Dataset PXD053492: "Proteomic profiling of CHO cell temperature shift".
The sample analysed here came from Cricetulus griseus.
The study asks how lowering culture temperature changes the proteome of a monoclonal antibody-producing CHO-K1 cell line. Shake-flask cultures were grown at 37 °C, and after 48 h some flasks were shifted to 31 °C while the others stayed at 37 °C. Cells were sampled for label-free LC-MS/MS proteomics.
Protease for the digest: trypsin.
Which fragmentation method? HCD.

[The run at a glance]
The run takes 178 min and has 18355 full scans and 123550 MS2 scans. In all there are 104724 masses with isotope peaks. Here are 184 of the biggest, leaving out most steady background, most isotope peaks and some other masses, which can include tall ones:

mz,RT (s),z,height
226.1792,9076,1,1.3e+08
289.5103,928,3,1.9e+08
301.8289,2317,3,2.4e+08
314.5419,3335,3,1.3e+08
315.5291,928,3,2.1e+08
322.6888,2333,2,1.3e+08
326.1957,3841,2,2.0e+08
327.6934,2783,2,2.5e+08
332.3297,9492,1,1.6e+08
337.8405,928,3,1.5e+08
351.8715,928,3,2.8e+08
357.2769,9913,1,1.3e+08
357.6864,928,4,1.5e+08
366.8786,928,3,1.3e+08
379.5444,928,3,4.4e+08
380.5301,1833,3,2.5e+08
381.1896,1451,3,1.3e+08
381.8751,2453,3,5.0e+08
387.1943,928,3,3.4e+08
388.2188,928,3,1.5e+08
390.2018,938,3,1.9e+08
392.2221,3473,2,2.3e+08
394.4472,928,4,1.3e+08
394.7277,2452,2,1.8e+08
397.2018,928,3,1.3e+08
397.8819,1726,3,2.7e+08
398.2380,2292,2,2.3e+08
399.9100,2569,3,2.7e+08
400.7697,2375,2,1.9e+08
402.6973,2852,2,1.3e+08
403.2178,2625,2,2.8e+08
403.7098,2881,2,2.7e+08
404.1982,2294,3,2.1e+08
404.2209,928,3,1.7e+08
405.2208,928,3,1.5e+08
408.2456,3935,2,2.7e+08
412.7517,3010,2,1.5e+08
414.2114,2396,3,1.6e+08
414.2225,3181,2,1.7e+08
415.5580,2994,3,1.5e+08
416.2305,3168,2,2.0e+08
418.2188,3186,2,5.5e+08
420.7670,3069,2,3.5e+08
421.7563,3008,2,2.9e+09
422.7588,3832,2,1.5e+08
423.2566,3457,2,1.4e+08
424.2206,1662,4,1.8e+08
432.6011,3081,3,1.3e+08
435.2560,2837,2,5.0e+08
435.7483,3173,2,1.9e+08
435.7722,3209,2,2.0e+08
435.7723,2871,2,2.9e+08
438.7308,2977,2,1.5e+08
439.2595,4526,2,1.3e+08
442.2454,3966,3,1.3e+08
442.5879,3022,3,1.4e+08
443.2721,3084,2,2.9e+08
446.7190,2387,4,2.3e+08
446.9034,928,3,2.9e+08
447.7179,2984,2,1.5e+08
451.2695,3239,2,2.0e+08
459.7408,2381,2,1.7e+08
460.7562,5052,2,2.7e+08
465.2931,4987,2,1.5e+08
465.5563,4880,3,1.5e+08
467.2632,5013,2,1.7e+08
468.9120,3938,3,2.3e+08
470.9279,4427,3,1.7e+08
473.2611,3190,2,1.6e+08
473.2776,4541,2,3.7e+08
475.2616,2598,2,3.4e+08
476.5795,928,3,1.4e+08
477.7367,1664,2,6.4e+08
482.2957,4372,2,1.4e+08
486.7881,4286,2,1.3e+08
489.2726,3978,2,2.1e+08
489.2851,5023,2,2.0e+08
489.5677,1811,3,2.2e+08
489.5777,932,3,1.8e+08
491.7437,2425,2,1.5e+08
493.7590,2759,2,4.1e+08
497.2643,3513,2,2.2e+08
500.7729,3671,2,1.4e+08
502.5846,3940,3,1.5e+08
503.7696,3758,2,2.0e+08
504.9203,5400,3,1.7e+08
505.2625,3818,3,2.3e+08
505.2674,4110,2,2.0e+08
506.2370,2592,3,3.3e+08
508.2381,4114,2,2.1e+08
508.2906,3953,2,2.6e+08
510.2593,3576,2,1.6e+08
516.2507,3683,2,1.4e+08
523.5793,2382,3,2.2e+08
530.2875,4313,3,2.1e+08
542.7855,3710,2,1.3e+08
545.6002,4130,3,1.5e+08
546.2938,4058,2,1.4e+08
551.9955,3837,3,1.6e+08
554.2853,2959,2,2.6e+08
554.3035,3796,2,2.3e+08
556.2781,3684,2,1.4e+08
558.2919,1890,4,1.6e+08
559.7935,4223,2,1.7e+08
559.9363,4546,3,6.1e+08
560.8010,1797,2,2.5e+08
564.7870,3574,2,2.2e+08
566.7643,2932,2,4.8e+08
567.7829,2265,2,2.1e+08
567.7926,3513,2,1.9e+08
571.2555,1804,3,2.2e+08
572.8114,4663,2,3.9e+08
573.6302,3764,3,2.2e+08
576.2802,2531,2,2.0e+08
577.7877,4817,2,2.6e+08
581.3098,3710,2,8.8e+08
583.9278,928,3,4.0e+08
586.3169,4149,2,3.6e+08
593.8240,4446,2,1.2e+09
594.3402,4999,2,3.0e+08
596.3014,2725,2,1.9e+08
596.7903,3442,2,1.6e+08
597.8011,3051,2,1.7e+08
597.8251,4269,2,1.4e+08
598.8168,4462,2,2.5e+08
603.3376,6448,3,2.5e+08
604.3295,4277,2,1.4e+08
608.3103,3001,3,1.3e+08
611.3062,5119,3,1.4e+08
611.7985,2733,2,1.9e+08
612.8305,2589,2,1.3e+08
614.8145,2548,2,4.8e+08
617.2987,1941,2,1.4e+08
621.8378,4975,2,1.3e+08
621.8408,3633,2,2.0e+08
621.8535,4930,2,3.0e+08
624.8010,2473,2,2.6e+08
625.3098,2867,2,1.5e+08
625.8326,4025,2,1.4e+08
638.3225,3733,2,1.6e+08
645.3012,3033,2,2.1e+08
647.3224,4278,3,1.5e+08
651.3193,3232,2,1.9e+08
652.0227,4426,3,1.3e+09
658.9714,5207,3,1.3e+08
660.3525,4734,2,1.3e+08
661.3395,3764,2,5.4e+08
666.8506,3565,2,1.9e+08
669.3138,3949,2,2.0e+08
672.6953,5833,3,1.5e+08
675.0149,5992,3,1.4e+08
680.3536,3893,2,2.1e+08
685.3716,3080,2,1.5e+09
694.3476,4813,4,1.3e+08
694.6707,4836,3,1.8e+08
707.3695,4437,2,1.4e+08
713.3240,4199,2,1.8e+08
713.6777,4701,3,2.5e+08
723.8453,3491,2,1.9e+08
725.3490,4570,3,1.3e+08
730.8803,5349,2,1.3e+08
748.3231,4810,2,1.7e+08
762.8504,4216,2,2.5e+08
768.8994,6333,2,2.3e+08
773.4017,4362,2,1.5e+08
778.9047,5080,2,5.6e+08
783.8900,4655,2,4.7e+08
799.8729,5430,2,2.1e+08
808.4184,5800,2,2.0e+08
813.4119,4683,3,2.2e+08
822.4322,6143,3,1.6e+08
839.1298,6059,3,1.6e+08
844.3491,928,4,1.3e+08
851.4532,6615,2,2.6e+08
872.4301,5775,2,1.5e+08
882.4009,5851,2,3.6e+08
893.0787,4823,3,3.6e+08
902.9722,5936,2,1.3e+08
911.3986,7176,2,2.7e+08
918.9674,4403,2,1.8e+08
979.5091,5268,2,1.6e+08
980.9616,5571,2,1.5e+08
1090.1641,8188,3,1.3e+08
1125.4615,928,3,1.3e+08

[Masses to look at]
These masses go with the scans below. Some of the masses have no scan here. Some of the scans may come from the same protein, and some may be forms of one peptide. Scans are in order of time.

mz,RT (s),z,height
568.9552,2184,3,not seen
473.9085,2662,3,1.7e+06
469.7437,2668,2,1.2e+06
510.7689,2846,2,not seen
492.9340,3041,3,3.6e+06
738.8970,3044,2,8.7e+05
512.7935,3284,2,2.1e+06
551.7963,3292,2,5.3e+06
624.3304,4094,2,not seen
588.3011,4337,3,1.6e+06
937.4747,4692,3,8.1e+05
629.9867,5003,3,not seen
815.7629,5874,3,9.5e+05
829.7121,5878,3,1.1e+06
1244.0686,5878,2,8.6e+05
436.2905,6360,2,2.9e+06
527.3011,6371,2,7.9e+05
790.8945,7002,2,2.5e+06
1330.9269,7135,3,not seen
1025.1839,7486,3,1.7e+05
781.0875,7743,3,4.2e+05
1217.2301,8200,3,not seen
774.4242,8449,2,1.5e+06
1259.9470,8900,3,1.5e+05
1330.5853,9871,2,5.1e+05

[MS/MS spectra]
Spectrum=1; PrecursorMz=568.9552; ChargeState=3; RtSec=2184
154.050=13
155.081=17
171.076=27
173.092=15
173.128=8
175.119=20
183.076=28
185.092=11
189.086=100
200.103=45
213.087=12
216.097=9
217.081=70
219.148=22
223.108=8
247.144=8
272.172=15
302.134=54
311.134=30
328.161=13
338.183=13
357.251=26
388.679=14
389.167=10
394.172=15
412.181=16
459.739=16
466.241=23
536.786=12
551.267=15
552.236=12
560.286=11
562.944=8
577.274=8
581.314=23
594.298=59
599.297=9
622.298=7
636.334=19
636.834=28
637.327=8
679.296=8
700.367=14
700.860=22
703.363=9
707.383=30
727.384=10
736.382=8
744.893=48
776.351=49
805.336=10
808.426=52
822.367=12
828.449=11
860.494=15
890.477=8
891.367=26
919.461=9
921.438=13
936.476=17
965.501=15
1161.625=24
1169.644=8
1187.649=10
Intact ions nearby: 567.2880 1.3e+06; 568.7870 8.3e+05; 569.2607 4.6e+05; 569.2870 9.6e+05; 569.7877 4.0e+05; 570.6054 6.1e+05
Annotation:
- y3, 302.134
- y4, 389.167
- y6, 599.297
- y8, 828.449
- y9, 965.501
- y11, 1161.625
- y11++, 581.314
- y14++, 744.893
- b2, 217.081
- y12-H2O++, 636.334
- y12-NH3++, 636.834
- y13-H2O++, 700.367
- y13-NH3++, 700.860
- y14-NH3++, 736.382
- a2, 189.086
- precursor-H2O+++, 562.944
- internal-AQQ, 328.161
- internal-VHT, 338.183
Call: SEAQQPVHTKPLSPDA [good, 90%]
Protein: LIM domain and actin binding 1 (Lima1, G3HX69)

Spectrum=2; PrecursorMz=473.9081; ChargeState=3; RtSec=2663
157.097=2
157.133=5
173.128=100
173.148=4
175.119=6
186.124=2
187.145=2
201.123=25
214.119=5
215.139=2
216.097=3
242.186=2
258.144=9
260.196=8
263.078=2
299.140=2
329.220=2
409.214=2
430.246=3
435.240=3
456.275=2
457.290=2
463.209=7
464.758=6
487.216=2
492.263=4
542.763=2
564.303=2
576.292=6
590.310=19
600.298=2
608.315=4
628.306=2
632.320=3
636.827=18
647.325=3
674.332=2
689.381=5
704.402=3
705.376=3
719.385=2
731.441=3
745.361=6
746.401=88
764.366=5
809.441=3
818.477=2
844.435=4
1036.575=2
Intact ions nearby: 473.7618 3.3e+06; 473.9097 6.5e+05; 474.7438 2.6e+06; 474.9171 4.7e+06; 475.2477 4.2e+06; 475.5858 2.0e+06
Annotation:
- y1, 175.119
- y3, 463.209
- y4, 576.292
- y6, 746.401
- y10++, 608.315
- y11++, 636.827
- b6, 674.332
- b7, 745.361
- b8, 844.435
- y11-NH3++, 628.306
Call: FGSRPEAVIQC(+57.02)R [firm, 99%]
Protein: LIM domain and actin binding 1 (Lima1, G3HX69)

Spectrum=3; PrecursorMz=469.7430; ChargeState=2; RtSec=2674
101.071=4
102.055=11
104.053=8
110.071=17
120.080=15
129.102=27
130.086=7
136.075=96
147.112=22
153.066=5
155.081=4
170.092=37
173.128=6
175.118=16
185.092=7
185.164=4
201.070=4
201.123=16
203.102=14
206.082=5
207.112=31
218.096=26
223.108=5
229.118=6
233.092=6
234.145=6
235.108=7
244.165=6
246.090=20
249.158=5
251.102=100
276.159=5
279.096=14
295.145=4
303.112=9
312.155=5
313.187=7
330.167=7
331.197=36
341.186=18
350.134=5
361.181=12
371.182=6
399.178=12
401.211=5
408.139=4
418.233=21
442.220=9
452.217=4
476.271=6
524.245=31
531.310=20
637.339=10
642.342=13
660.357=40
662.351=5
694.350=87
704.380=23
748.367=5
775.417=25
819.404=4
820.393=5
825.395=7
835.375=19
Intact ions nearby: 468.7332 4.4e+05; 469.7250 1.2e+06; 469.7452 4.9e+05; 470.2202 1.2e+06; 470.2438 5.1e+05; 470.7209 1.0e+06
Annotation:
- y1, 147.112
- y4, 476.271
- y6, 704.380
- y7, 775.417
- b2, 235.108
- b3, 350.134
- y1-H2O, 129.102
- y1-NH3, 130.086
- a2, 207.112
- internal-DLT-H2O, 312.155
- internal-DLT, 330.167
- imm(E), 102.055
- imm(Y), 136.075
Call: YADLTVEK [firm, 99%]
Protein: Cell division cycle 5-like protein (Cdc5l, A0A9J7EZX4)
Likely interfering peptide: DYELSPSK (2+), giving y2 234.145, b2 279.096, y3 331.197, b3 408.139, y5 531.310, y6 660.357

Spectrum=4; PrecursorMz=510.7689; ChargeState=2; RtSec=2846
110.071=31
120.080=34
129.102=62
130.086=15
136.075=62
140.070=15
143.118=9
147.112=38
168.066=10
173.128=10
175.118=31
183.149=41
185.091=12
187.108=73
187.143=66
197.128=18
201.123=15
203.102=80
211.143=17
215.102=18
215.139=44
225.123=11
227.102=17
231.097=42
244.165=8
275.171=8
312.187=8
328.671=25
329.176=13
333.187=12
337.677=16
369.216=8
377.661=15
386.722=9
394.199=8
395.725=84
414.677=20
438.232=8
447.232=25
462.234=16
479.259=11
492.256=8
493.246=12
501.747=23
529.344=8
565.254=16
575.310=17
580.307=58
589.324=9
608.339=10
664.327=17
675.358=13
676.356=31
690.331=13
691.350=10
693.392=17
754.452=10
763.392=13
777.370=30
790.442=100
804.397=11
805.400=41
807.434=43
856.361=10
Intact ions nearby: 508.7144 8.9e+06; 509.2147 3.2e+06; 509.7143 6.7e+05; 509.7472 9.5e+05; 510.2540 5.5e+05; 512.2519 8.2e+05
Annotation:
- y1, 147.112
- y2, 275.171
- y4, 479.259
- y5, 580.307
- y6, 693.392
- y7, 790.442
- y7++, 395.725
- b2, 231.097
- y1-H2O, 129.102
- y1-NH3, 130.086
- y4-NH3, 462.234
- y7-H2O++, 386.722
- a2, 203.102
- imm(F), 120.080
Call: TEPITGFQK [firm, 99%]
Protein: Dihydrolipoamide acetyltransferase component of pyruvate dehydrogenase complex (LOC100759869, A0A9J7F613)

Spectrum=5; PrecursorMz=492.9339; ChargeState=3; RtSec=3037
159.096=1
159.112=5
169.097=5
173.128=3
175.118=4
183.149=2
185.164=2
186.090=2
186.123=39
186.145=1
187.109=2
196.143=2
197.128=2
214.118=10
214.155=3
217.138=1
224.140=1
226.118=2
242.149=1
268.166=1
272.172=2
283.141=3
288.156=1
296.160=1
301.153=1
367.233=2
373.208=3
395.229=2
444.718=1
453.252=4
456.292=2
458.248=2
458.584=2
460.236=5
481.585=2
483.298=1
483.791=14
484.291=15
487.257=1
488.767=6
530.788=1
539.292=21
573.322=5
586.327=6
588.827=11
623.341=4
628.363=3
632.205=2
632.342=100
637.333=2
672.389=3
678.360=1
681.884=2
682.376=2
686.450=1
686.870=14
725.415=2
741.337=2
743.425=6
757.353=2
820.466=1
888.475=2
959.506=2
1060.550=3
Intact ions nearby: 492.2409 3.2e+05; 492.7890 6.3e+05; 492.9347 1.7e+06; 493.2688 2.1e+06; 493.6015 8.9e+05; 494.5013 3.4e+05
Annotation:
- y1, 175.118
- y6, 586.327
- y8++, 453.252
- y9++, 488.767
- y10++, 539.292
- y11++, 588.827
- y12++, 632.342
- y13++, 681.884
- b2, 214.118
- b3, 301.153
- y8-NH3, 888.475
- y9-NH3, 959.506
- y10-NH3, 1060.550
- y12-H2O++, 623.341
- b3-H2O, 283.141
- a2, 186.123
- precursor-NH3+++, 487.257
- internal-VS-CO, 159.112
- internal-VS-H2O, 169.097
- internal-VS, 187.109
- internal-PLG, 268.166
- internal-SVT, 288.156
Call: NVSVTAYRPLGGSR [firm, 99%]
Protein: 1,5-anhydro-D-fructose reductase (Akr1e2, G3GR83)

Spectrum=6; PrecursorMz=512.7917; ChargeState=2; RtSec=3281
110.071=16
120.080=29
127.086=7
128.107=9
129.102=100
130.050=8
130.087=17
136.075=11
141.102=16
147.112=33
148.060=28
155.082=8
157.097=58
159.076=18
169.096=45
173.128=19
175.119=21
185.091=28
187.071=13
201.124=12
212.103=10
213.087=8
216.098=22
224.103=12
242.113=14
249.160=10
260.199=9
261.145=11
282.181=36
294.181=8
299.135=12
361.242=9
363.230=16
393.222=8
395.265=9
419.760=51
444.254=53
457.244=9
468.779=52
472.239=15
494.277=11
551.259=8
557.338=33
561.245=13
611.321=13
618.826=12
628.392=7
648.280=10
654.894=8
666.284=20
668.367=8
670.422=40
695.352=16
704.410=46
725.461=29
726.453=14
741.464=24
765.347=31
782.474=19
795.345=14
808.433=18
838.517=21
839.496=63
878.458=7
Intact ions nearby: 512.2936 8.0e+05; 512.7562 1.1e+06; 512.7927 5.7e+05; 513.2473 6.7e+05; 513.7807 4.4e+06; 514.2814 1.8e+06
Annotation:
- y1, 175.119
- y4, 444.254
- y5, 557.338
- y6, 670.422
- y7, 741.464
- y8, 838.517
- y8++, 419.760
- b2, 187.071
- a2, 159.076
- internal-PAI, 282.181
- internal-PAII, 395.265
Call: GEPAIIPATR [firm, 98%]
Protein: Katanin p80 WD40 repeat-containing subunit B1 (Katnb1, A0A8C2LKX1)
Likely interfering peptide: SPGGPGPLTLK (2+), giving y1 147.112, b2 185.091, b3 242.113, y2 260.199, b4 299.135, y3 361.242, y8 782.474, y9 839.496

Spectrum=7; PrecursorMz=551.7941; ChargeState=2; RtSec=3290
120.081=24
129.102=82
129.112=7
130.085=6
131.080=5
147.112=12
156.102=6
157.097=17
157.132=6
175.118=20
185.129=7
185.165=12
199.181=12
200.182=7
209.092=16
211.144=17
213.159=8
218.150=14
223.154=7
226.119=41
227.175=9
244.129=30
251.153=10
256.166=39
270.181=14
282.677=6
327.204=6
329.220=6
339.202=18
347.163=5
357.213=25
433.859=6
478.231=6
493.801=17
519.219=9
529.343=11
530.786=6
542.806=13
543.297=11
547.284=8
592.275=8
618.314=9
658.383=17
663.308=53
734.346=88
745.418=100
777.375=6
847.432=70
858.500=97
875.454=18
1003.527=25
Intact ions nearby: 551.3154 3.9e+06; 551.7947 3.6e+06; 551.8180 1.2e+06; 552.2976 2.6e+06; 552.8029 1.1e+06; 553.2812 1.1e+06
Annotation:
- y1, 147.112
- y2, 218.150
- y4, 478.231
- y5, 592.275
- y6, 663.308
- y7, 734.346
- y8, 847.432
- y10, 1003.527
- b2, 157.097
- b3, 256.166
- y1-NH3, 130.085
- a2, 129.102
- internal-LA-CO, 157.132
- internal-LA, 185.129
- internal-VL-CO, 185.165
- internal-VL, 213.159
- internal-GVL, 270.181
Call: VGVLAANMEAK [good, 90%]
Protein: LIM domain and actin binding 1 (Lima1, G3HX69)

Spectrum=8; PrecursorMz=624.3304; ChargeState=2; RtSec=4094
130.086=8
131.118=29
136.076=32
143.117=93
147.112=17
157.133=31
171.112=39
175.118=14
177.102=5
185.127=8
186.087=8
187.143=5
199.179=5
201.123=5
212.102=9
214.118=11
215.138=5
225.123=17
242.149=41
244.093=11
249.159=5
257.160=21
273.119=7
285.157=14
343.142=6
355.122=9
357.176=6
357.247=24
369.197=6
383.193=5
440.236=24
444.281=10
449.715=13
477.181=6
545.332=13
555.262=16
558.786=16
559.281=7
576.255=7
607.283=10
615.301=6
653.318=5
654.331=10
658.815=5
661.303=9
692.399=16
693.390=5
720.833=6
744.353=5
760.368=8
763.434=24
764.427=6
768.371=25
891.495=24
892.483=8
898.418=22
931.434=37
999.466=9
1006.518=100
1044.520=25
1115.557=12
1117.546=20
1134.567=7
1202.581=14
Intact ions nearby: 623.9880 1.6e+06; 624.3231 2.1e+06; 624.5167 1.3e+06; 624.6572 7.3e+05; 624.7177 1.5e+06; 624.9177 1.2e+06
Annotation:
- y1, 147.112
- y3, 357.247
- y4, 444.281
- y5, 545.332
- y6, 692.399
- y7, 763.434
- y9, 891.495
- y10, 1006.518
- y11, 1134.567
- b2, 242.149
- b3, 357.176
- y1-NH3, 130.086
- y11-NH3, 1117.546
- y11-H2O++, 558.786
- y11-NH3++, 559.281
- b2-NH3, 225.123
- internal-DGA, 244.093
Call: LQDGAAFTSPLK [firm, 99%]
Protein: Peroxisomal acyl-coenzyme A oxidase 3 (Acox3, A0A9J7EZI5)
Likely interfering peptide: ALSDHHVYLEGTLLKPNMVTPGHAC(+57.02)TQK (5+), giving b2 185.127, y5 607.283, b6 661.303, b7 760.368, y8 898.418, y9 999.466

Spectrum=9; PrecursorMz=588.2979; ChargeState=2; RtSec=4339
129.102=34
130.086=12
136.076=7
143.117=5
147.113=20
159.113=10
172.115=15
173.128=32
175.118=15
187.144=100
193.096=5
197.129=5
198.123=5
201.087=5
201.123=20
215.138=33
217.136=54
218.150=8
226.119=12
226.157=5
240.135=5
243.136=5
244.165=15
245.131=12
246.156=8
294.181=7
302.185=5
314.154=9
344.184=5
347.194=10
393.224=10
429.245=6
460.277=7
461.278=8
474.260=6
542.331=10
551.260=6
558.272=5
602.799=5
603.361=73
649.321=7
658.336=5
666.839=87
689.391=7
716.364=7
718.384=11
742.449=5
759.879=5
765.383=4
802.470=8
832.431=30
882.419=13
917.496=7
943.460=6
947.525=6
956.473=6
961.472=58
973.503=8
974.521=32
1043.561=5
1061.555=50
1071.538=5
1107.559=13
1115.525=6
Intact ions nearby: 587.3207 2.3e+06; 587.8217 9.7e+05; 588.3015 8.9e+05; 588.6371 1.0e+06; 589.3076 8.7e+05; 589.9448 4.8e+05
Annotation:
- y1, 175.118
- y2, 246.156
- y3, 393.224
- y5, 603.361
- y5++, 302.185
- y6, 718.384
- y7, 832.431
- y8, 961.472
- b2, 215.138
- b3, 344.184
- y8-H2O, 943.460
- b2-H2O, 197.129
- b7-H2O, 765.383
- a2, 187.144
Call: TLENDPLFAR [good, 90%]
Protein: Peroxisomal acyl-coenzyme A oxidase 3 (Acox3, A0A9J7EZI5)

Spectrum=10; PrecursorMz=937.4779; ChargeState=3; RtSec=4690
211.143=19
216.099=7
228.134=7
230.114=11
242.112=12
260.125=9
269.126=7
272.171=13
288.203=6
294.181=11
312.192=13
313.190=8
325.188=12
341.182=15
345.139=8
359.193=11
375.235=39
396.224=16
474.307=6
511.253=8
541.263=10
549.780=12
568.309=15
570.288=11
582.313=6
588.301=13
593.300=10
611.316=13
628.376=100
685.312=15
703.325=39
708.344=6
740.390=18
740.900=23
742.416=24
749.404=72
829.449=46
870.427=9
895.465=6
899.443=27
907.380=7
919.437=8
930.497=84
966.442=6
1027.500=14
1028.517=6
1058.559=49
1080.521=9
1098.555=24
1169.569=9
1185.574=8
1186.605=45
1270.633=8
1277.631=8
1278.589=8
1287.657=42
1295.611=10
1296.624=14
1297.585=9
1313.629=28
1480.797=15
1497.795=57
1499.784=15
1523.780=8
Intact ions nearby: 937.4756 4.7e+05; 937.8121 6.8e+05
Annotation:
- y2, 288.203
- y3, 375.235
- y4, 474.307
- y6, 628.376
- y7, 742.416
- y8, 829.449
- y9, 930.497
- y10, 1058.559
- y11, 1186.605
- y12, 1287.657
- y14, 1497.795
- y14++, 749.404
- b3, 260.125
- b4, 359.193
- b6, 588.301
- b7, 703.325
- b9, 899.443
- b10, 1027.500
- b11, 1098.555
- b12, 1185.574
- b13, 1313.629
- b15, 1523.780
- y11-NH3, 1169.569
- y12-NH3, 1270.633
- y14-NH3, 1480.797
- y14-H2O++, 740.390
- y14-NH3++, 740.900
- b3-H2O, 242.112
- b4-H2O, 341.182
- b6-H2O, 570.288
- b7-H2O, 685.312
- b11-H2O, 1080.521
- b13-H2O, 1295.611
- b13-NH3, 1296.624
- internal-PL, 211.143
- internal-SQ, 216.099
- internal-VQ, 228.134
- internal-TQ, 230.114
- internal-NPG, 269.126
- internal-PLT-H2O, 294.181
- internal-PLT, 312.192
- internal-PVQ, 325.188
- internal-TQD, 345.139
- internal-PVQA, 396.224
- internal-PLTQQ, 568.309
- internal-PVQASQ, 611.316
Call: TGTVTQDPVQASQPLTQQTSNPGVSLR [firm, 99%]
Protein: Katanin p80 WD40 repeat-containing subunit B1 (Katnb1, A0A8C2LKX1)

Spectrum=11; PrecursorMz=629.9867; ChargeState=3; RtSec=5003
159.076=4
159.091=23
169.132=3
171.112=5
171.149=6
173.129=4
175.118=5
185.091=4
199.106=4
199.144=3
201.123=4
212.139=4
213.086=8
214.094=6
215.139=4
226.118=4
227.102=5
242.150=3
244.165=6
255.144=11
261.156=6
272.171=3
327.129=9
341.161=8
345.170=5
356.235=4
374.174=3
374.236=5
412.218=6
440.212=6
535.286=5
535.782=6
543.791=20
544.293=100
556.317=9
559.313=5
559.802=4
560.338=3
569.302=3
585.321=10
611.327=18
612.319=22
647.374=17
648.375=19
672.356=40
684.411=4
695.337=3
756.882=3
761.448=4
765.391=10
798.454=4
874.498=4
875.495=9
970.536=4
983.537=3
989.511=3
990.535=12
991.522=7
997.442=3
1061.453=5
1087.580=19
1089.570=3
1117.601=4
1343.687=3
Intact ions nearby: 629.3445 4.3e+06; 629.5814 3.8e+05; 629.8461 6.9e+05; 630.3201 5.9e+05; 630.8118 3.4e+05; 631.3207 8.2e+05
Annotation:
- y1, 175.118
- y5, 556.317
- y6, 684.411
- y7, 798.454
- y9, 970.536
- y10, 1117.601
- y10++, 559.313
- y12, 1343.687
- y12++, 672.356
- y13++, 765.391
- y13-NH3++, 756.882
- b3-H2O, 341.161
- imm(W), 159.091
Call: ATWWPEFTANKPVANR [firm, 99%]
Protein: Peroxisomal acyl-coenzyme A oxidase 3 (Acox3, A0A9J7EZI5)

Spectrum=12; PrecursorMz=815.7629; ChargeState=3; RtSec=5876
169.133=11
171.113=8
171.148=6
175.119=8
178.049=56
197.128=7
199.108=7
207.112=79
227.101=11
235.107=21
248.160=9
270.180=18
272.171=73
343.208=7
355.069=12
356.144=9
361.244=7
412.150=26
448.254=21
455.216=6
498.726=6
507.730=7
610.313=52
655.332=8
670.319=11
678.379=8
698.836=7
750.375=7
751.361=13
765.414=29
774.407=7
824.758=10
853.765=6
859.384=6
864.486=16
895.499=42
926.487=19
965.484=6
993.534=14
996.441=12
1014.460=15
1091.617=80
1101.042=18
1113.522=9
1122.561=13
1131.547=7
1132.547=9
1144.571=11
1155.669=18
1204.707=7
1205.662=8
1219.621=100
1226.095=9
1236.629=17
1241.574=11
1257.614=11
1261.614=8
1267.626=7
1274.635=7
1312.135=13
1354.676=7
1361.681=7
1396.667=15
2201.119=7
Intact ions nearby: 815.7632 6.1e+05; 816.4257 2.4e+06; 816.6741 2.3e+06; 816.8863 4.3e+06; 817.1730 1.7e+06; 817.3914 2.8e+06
Annotation:
- y1, 175.119
- y3, 343.208
- y8, 895.499
- y8++, 448.254
- y10, 1091.617
- y11, 1204.707
- b10, 1014.460
- b10++, 507.730
- b11, 1113.522
- b12, 1241.574
- b13, 1354.676
- y14-NH3++, 765.414
- b8-H2O, 750.375
- b8-NH3, 751.361
- b10-H2O, 996.441
- b10-H2O++, 498.726
Call: EASKPSPAMDVQLPVPNLEVPAR [good, 90%]
Protein: Katanin p80 WD40 repeat-containing subunit B1 (Katnb1, A0A8C2LKX1)

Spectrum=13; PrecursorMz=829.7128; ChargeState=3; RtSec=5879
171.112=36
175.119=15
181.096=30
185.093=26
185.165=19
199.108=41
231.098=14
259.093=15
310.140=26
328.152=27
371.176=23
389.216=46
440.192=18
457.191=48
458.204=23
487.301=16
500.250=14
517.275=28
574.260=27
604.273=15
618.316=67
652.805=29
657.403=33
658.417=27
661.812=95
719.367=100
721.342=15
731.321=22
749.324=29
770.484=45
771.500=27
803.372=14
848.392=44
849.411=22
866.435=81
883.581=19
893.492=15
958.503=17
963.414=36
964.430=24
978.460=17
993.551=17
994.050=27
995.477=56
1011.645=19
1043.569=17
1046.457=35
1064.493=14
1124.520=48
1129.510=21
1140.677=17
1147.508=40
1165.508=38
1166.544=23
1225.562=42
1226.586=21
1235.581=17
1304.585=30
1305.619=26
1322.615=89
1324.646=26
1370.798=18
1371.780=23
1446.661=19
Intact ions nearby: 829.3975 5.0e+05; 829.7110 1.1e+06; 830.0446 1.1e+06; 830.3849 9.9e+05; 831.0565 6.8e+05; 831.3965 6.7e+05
Annotation:
- y3, 389.216
- y4, 517.275
- y5, 618.316
- y6, 719.367
- y7, 866.435
- y8, 995.477
- y9, 1124.520
- y10, 1225.562
- y11, 1322.615
- y11++, 661.812
- b2, 185.093
- b4, 458.204
- b7, 749.324
- b8, 848.392
- b9, 963.414
- b11, 1165.508
- y4-NH3, 500.250
- y7-NH3, 849.411
- y8-NH3, 978.460
- y10-H2O++, 604.273
- y11-NH3, 1305.619
- y11-H2O++, 652.805
- b4-H2O, 440.192
- b7-H2O, 731.321
- b10-H2O, 1046.457
- b11-H2O, 1147.508
- internal-TP-CO, 171.112
- internal-TP-H2O, 181.096
- internal-TP, 199.108
- internal-TE, 231.098
- internal-EE, 259.093
- internal-PTE-H2O, 310.140
- internal-PTE, 328.152
- internal-PTEE, 457.191
Call: SPSWSGFVDTTPTEEFTTQNQK [firm, 99%]
Protein: LIM domain and actin binding 1 (Lima1, G3HX69)

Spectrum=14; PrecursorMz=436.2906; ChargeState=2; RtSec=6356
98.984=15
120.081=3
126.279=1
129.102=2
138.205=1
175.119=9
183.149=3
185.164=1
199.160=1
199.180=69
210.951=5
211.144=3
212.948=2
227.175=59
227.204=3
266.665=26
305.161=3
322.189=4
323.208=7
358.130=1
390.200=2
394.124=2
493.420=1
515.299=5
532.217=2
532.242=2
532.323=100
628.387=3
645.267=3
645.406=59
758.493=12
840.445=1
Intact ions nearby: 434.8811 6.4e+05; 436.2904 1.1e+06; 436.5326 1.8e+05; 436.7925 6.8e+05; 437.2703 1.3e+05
Annotation:
- y1, 175.119
- y2, 322.189
- y4, 532.323
- y4++, 266.665
- y5, 645.406
- y5++, 323.208
- y6, 758.493
- b2, 227.175
- y2-NH3, 305.161
- y4-NH3, 515.299
- y5-NH3, 628.387
- a2, 199.180
- internal-LP-CO, 183.149
- internal-LP, 211.144
- imm(F), 120.081
Call: LLLPLFR [fair, 75%]
Protein: N-terminal Xaa-Pro-Lys N-methyltransferase 1 (Ntmt1, A0A9J7GBX8), if the peptide is right

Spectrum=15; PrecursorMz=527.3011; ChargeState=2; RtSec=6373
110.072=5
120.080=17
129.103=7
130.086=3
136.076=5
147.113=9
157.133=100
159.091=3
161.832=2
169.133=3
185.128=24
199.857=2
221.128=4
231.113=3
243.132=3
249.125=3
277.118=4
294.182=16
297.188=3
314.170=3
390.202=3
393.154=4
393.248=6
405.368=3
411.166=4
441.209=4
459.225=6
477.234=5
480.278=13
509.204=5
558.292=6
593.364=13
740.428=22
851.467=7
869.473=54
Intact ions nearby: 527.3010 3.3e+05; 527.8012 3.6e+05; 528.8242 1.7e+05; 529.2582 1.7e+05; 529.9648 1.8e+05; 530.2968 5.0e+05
Annotation:
- y1, 147.113
- y2, 294.182
- y3, 393.248
- y4, 480.278
- y5, 593.364
- y5++, 297.188
- y6, 740.428
- y7, 869.473
- b2, 185.128
- b3, 314.170
- y1-H2O, 129.103
- y1-NH3, 130.086
- y7-H2O, 851.467
- a2, 157.133
- internal-IE, 243.132
- internal-EF-CO, 249.125
- internal-EF, 277.118
- internal-IEF, 390.202
- internal-EFLS, 477.234
- imm(F), 120.080
Call: AIEFLSVFK [firm, 99%]
Protein: tRNA (guanine(37)-N1)-methyltransferase (Trmt5, A0A8C2QKM2)

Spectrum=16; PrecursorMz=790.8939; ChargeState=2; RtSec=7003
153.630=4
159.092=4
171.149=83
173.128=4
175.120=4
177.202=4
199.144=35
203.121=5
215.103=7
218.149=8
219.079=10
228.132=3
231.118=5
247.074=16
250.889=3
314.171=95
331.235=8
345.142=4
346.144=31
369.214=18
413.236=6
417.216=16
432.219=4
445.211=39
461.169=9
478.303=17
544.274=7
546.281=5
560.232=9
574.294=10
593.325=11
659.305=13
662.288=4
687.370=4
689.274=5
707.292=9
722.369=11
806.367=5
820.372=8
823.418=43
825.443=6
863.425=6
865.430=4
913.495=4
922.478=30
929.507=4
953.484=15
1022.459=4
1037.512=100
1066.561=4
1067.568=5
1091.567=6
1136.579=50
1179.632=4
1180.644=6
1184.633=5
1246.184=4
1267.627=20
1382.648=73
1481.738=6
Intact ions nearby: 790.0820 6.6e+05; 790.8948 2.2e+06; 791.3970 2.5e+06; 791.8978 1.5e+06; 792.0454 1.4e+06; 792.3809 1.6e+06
Annotation:
- y2, 218.149
- y3, 331.235
- y4, 478.303
- y5, 593.325
- y6, 722.369
- y7, 823.418
- y8, 922.478
- y9, 1037.512
- y10, 1136.579
- y11, 1267.627
- y12, 1382.648
- b2, 199.144
- b3, 314.171
- b4, 445.211
- b5, 544.274
- b6, 659.305
- a2, 171.149
- a4, 417.216
- internal-VD, 215.103
- internal-DM-CO, 219.079
- internal-DM, 247.074
- internal-VDM, 346.144
- internal-DMVD, 461.169
Call: VVDMVDVTEDFLAK [firm, 99%]
Protein: N-terminal Xaa-Pro-Lys N-methyltransferase 1 (Ntmt1, A0A9J7GBX8)

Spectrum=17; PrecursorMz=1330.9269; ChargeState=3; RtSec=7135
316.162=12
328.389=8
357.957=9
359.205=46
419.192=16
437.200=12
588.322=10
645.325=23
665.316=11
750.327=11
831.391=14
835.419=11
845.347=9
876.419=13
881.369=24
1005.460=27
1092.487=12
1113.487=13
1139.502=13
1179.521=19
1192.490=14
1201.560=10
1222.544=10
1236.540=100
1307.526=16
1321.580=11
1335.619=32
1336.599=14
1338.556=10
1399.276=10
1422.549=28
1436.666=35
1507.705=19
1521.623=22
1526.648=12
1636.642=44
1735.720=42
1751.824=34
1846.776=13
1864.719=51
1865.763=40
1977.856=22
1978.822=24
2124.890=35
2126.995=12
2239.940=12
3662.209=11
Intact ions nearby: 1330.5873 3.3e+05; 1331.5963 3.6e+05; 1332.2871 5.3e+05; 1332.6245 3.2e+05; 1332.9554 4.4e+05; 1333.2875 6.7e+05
Annotation:
- y3, 359.205
- y6, 645.325
- y8, 831.391
- y10, 1005.460
- y11, 1092.487
- y12, 1179.521
- y13, 1236.540
- y14, 1335.619
- y15, 1436.666
- y16, 1507.705
- y18, 1751.824
- y18++, 876.419
- y22, 2126.995
- b7, 881.369
- b10, 1222.544
- b11, 1336.599
- b16-NH3, 1846.776
Call: MYTDIQEPMLNAAQEQFGGNPFATVGSSSSGEGTQPSR via the M+1 peak [speculative, 30%]; or MYTDIQEPMLNAAQEQFGGN(+0.98)PFATVGSSSSGEGTQPSR [speculative, 25%]; or MYTDIQEPMLNAAQEQ(+0.98)FGGNPFATVGSSSSGEGTQPSR [speculative, 15%]; or MYTDIQEPMLNAAQ(+0.98)EQFGGNPFATVGSSSSGEGTQPSR [speculative, 15%]
Protein: Ubiquilin-2 isoform X2 (Ubqln2, A0A9J7GK18)

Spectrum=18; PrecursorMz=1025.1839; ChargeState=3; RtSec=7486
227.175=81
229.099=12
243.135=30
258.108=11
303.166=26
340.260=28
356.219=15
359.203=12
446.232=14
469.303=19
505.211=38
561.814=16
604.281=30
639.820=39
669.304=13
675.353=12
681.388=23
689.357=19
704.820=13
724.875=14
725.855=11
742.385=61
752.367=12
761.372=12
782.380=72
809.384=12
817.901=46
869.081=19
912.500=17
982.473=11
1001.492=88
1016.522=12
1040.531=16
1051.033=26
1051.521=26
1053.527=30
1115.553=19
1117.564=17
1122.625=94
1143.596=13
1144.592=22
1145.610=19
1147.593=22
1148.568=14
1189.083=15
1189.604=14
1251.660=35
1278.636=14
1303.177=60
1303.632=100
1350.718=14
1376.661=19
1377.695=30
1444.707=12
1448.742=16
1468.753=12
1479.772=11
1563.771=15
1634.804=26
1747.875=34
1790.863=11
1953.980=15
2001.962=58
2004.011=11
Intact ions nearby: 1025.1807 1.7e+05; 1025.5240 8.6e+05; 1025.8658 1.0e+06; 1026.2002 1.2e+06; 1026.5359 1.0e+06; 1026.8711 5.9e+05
Annotation:
- y10, 1117.564
- y12, 1376.661
- y16, 1790.863
- y18, 2001.962
- y18++, 1001.492
- y19++, 1051.033
- y20++, 1115.553
- y21++, 1189.083
- b2, 227.175
- b3, 340.260
- b4, 469.303
- internal-LLE, 356.219
- internal-EPMF, 505.211
- internal-PMFEV, 604.281
Call: LLLEPMFEVPNSDIVC(+57.02)VEVDKDVVEGK [good, 90%]
Protein: ATP-dependent clpX-like chaperone, mitochondrial (Clpx, A0A8C2QM19)

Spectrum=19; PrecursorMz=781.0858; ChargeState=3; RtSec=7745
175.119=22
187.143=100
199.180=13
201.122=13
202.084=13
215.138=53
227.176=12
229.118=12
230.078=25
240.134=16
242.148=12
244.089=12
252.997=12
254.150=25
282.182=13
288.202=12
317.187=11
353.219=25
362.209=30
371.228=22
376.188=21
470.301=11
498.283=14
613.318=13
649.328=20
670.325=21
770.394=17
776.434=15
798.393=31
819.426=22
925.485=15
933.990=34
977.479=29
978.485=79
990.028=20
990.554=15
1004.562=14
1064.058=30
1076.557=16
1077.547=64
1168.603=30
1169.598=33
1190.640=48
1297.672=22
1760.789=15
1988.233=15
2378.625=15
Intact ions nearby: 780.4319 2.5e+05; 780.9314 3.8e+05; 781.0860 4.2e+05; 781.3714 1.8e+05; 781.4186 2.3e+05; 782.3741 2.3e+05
Annotation:
- y1, 175.119
- y4, 498.283
- y6, 670.325
- y7, 798.393
- y11, 1168.603
- y12, 1297.672
- y12++, 649.328
- y14++, 770.394
- y17++, 933.990
- y19++, 1064.058
- b2, 215.138
- b3, 362.209
- y17-NH3++, 925.485
- a2, 187.143
- internal-SGLI, 371.228
- internal-FLD, 376.188
- y11 iso1, 1169.598
Call: TLFLDLVELQ(+0.98)SGLIQGDHSVR [good, 90%]
Protein: Peroxisomal acyl-coenzyme A oxidase 3 (Acox3, A0A9J7EZI5)

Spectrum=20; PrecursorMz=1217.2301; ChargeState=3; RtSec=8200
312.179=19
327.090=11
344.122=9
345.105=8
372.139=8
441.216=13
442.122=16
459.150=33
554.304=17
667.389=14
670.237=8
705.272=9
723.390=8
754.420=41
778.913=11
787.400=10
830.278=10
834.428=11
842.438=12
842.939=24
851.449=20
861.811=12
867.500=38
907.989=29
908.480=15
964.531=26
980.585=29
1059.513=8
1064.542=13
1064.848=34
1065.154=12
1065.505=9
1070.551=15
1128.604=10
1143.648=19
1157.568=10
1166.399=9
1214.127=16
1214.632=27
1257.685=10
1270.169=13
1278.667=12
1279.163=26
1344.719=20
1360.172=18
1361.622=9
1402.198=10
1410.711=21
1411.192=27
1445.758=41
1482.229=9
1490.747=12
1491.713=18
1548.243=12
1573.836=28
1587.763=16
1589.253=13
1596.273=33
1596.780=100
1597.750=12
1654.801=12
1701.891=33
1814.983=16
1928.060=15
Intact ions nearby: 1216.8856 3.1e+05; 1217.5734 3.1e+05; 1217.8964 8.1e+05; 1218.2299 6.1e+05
Annotation:
- y2, 312.179
- y3, 441.216
- y4, 554.304
- y5, 667.389
- y6, 754.420
- y7, 867.500
- y8, 980.585
- y9, 1143.648
- y10, 1257.685
- y11, 1344.719
- y12, 1445.758
- y12++, 723.390
- y13, 1573.836
- y14, 1701.891
- y14++, 851.449
- y15, 1814.983
- y15++, 907.989
- y16, 1928.060
- y16++, 964.531
- y21++, 1214.127
- y22++, 1278.667
- y23++, 1360.172
- y24++, 1410.711
- y25++, 1490.747
- y27++, 1596.273
- b3, 344.122
- b4, 459.150
- b6, 670.237
- b7, 830.278
- y13-NH3++, 778.913
- y14-H2O++, 842.438
- y14-NH3++, 842.939
- y24-NH3++, 1402.198
- y25-NH3++, 1482.229
- y27-NH3++, 1587.763
- b3-NH3, 327.090
- b4-NH3, 442.122
- internal-DND, 345.105
- y21++ iso1, 1214.632
- y22++ iso1, 1279.163
- y27++ iso1, 1596.780
Call: NDNDPNC(+57.02)TYEGDNNVLLQQTSNYLLSLLEHR [firm, 99%]
Protein: Peroxisomal acyl-coenzyme A oxidase 3 (Acox3, A0A9J7EZI5)

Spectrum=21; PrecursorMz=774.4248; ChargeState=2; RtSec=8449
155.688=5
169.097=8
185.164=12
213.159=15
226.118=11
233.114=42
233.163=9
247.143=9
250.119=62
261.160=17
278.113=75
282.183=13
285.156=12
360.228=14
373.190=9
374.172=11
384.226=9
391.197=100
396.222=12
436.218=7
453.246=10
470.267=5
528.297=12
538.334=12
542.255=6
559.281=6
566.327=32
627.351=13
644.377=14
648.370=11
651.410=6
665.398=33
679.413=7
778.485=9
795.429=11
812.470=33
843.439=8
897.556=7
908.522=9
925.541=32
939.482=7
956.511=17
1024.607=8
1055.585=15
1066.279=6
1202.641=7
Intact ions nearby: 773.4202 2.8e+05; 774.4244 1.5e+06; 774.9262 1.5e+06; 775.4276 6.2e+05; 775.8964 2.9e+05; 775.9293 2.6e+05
Annotation:
- y2, 233.114
- b2, 278.113
- b3, 391.197
- b5, 559.281
- b8, 843.439
- b9, 956.511
- b10, 1055.585
- b11, 1202.641
- b3-H2O, 373.190
- b3-NH3, 374.172
- b5-NH3, 542.255
- b9-NH3, 939.482
- a2, 250.119
- internal-PA, 169.097
- internal-IV-CO, 185.164
- internal-IV, 213.159
- internal-FL-CO, 233.163
- internal-VF, 247.143
- internal-FL, 261.160
- internal-LPA, 282.183
- internal-ING, 285.156
- internal-IVF, 360.228
- internal-NGIV, 384.226
- internal-PAIN, 396.222
- internal-PAING, 453.246
- internal-PAINGI, 566.327
Call: NYLPAINGIVFLVD [firm, 99%]
Protein: Small COPII coat GTPase SAR1B (SAR1B, Q9QVY3)

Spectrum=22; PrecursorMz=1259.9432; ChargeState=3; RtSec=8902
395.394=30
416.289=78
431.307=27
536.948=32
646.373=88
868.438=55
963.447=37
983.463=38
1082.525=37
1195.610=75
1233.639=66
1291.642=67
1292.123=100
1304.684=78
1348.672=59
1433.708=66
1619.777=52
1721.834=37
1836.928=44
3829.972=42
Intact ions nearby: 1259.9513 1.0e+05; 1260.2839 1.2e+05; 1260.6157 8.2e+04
Annotation:
- y4, 416.289
- y6, 646.373
- y11, 1233.639
- y12, 1304.684
- y13, 1433.708
- y14, 1619.777
- y23++, 1292.123
- y24++, 1348.672
- b9, 983.463
- b10, 1082.525
- b11, 1195.610
Call: DVPLNC(+57.02)NGLVIPSN(+0.98)TSFLDTWEAMEDLVTEGLVK [good, 85%]
Protein: 1,5-anhydro-D-fructose reductase (Akr1e2, G3GR83)

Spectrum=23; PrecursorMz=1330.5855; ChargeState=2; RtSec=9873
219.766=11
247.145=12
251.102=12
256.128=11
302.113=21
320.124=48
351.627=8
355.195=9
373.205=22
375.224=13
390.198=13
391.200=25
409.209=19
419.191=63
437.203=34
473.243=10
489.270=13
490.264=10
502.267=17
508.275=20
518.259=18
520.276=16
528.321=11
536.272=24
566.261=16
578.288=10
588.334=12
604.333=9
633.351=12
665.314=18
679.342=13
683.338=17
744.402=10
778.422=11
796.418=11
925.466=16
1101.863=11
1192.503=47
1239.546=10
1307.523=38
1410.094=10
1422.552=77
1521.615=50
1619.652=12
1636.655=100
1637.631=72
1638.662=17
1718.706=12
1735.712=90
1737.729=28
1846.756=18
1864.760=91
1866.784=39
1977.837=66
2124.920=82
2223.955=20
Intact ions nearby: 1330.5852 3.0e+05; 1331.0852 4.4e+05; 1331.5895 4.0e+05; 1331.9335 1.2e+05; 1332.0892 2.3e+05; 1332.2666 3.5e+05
Annotation: nothing assigned
Call: unassigned

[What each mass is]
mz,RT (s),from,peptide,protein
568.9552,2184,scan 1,SEAQQPVHTKPLSPDA,Lima1
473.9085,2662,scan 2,FGSRPEAVIQC(+57.02)R,Lima1
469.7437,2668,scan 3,YADLTVEK,Cdc5l
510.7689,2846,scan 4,TEPITGFQK,Dihydrolipoamide acetyltransferase component of pyruvate dehydrogenase complex (A0A9J7F613)
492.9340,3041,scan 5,NVSVTAYRPLGGSR,Akr1e2
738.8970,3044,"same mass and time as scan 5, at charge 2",NVSVTAYRPLGGSR,Akr1e2
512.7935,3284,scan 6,GEPAIIPATR,Katnb1
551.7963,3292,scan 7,VGVLAANMEAK,Lima1
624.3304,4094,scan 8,LQDGAAFTSPLK,Acox3
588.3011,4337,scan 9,TLENDPLFAR,Acox3
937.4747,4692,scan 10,TGTVTQDPVQASQPLTQQTSNPGVSLR,Katnb1
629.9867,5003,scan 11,ATWWPEFTANKPVANR,Acox3
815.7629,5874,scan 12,EASKPSPAMDVQLPVPNLEVPAR,Katnb1
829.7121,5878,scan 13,SPSWSGFVDTTPTEEFTTQNQK,Lima1
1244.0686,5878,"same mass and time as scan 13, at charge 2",SPSWSGFVDTTPTEEFTTQNQK,Lima1
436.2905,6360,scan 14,LLLPLFR (uncertain),"Ntmt1, if the peptide is right"
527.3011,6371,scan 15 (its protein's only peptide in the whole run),AIEFLSVFK,Trmt5 (rests on one peptide)
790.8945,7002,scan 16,VVDMVDVTEDFLAK,Ntmt1
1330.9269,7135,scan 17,MYTDIQEPMLNAAQEQFGGNPFATVGSSSSGEGTQPSR via the M+1 peak (uncertain),Ubqln2
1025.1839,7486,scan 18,LLLEPMFEVPNSDIVC(+57.02)VEVDKDVVEGK,Clpx
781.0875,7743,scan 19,TLFLDLVELQ(+0.98)SGLIQGDHSVR,Acox3
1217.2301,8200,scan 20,NDNDPNC(+57.02)TYEGDNNVLLQQTSNYLLSLLEHR,Acox3
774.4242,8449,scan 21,NYLPAINGIVFLVD,SAR1B
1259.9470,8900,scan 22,DVPLNC(+57.02)NGLVIPSN(+0.98)TSFLDTWEAMEDLVTEGLVK,Akr1e2
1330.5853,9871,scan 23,unknown,-

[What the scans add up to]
- Scans 1, 2, 7 and 13: 4 peptides of LIM domain and actin binding 1 (Lima1, G3HX69). These scans cover residues 130-141, 350-365, 501-511 and 704-725 of its 759 residues.
- Scans 5 and 22: 2 peptides of 1,5-anhydro-D-fructose reductase (Akr1e2, G3GR83). These scans cover residues 113-146 and 195-208 of its 301 residues.
- Scans 6, 10 and 12: 3 peptides of Katanin p80 WD40 repeat-containing subunit B1 (Katnb1, A0A8C2LKX1). These scans cover residues 308-334, 416-438 and 450-459 of its 655 residues.
- Scans 8, 9, 11, 19 and 20: 5 peptides of Peroxisomal acyl-coenzyme A oxidase 3 (Acox3, A0A9J7EZI5). These scans cover residues 156-165, 474-494, 544-586 and 782-797 of its 802 residues.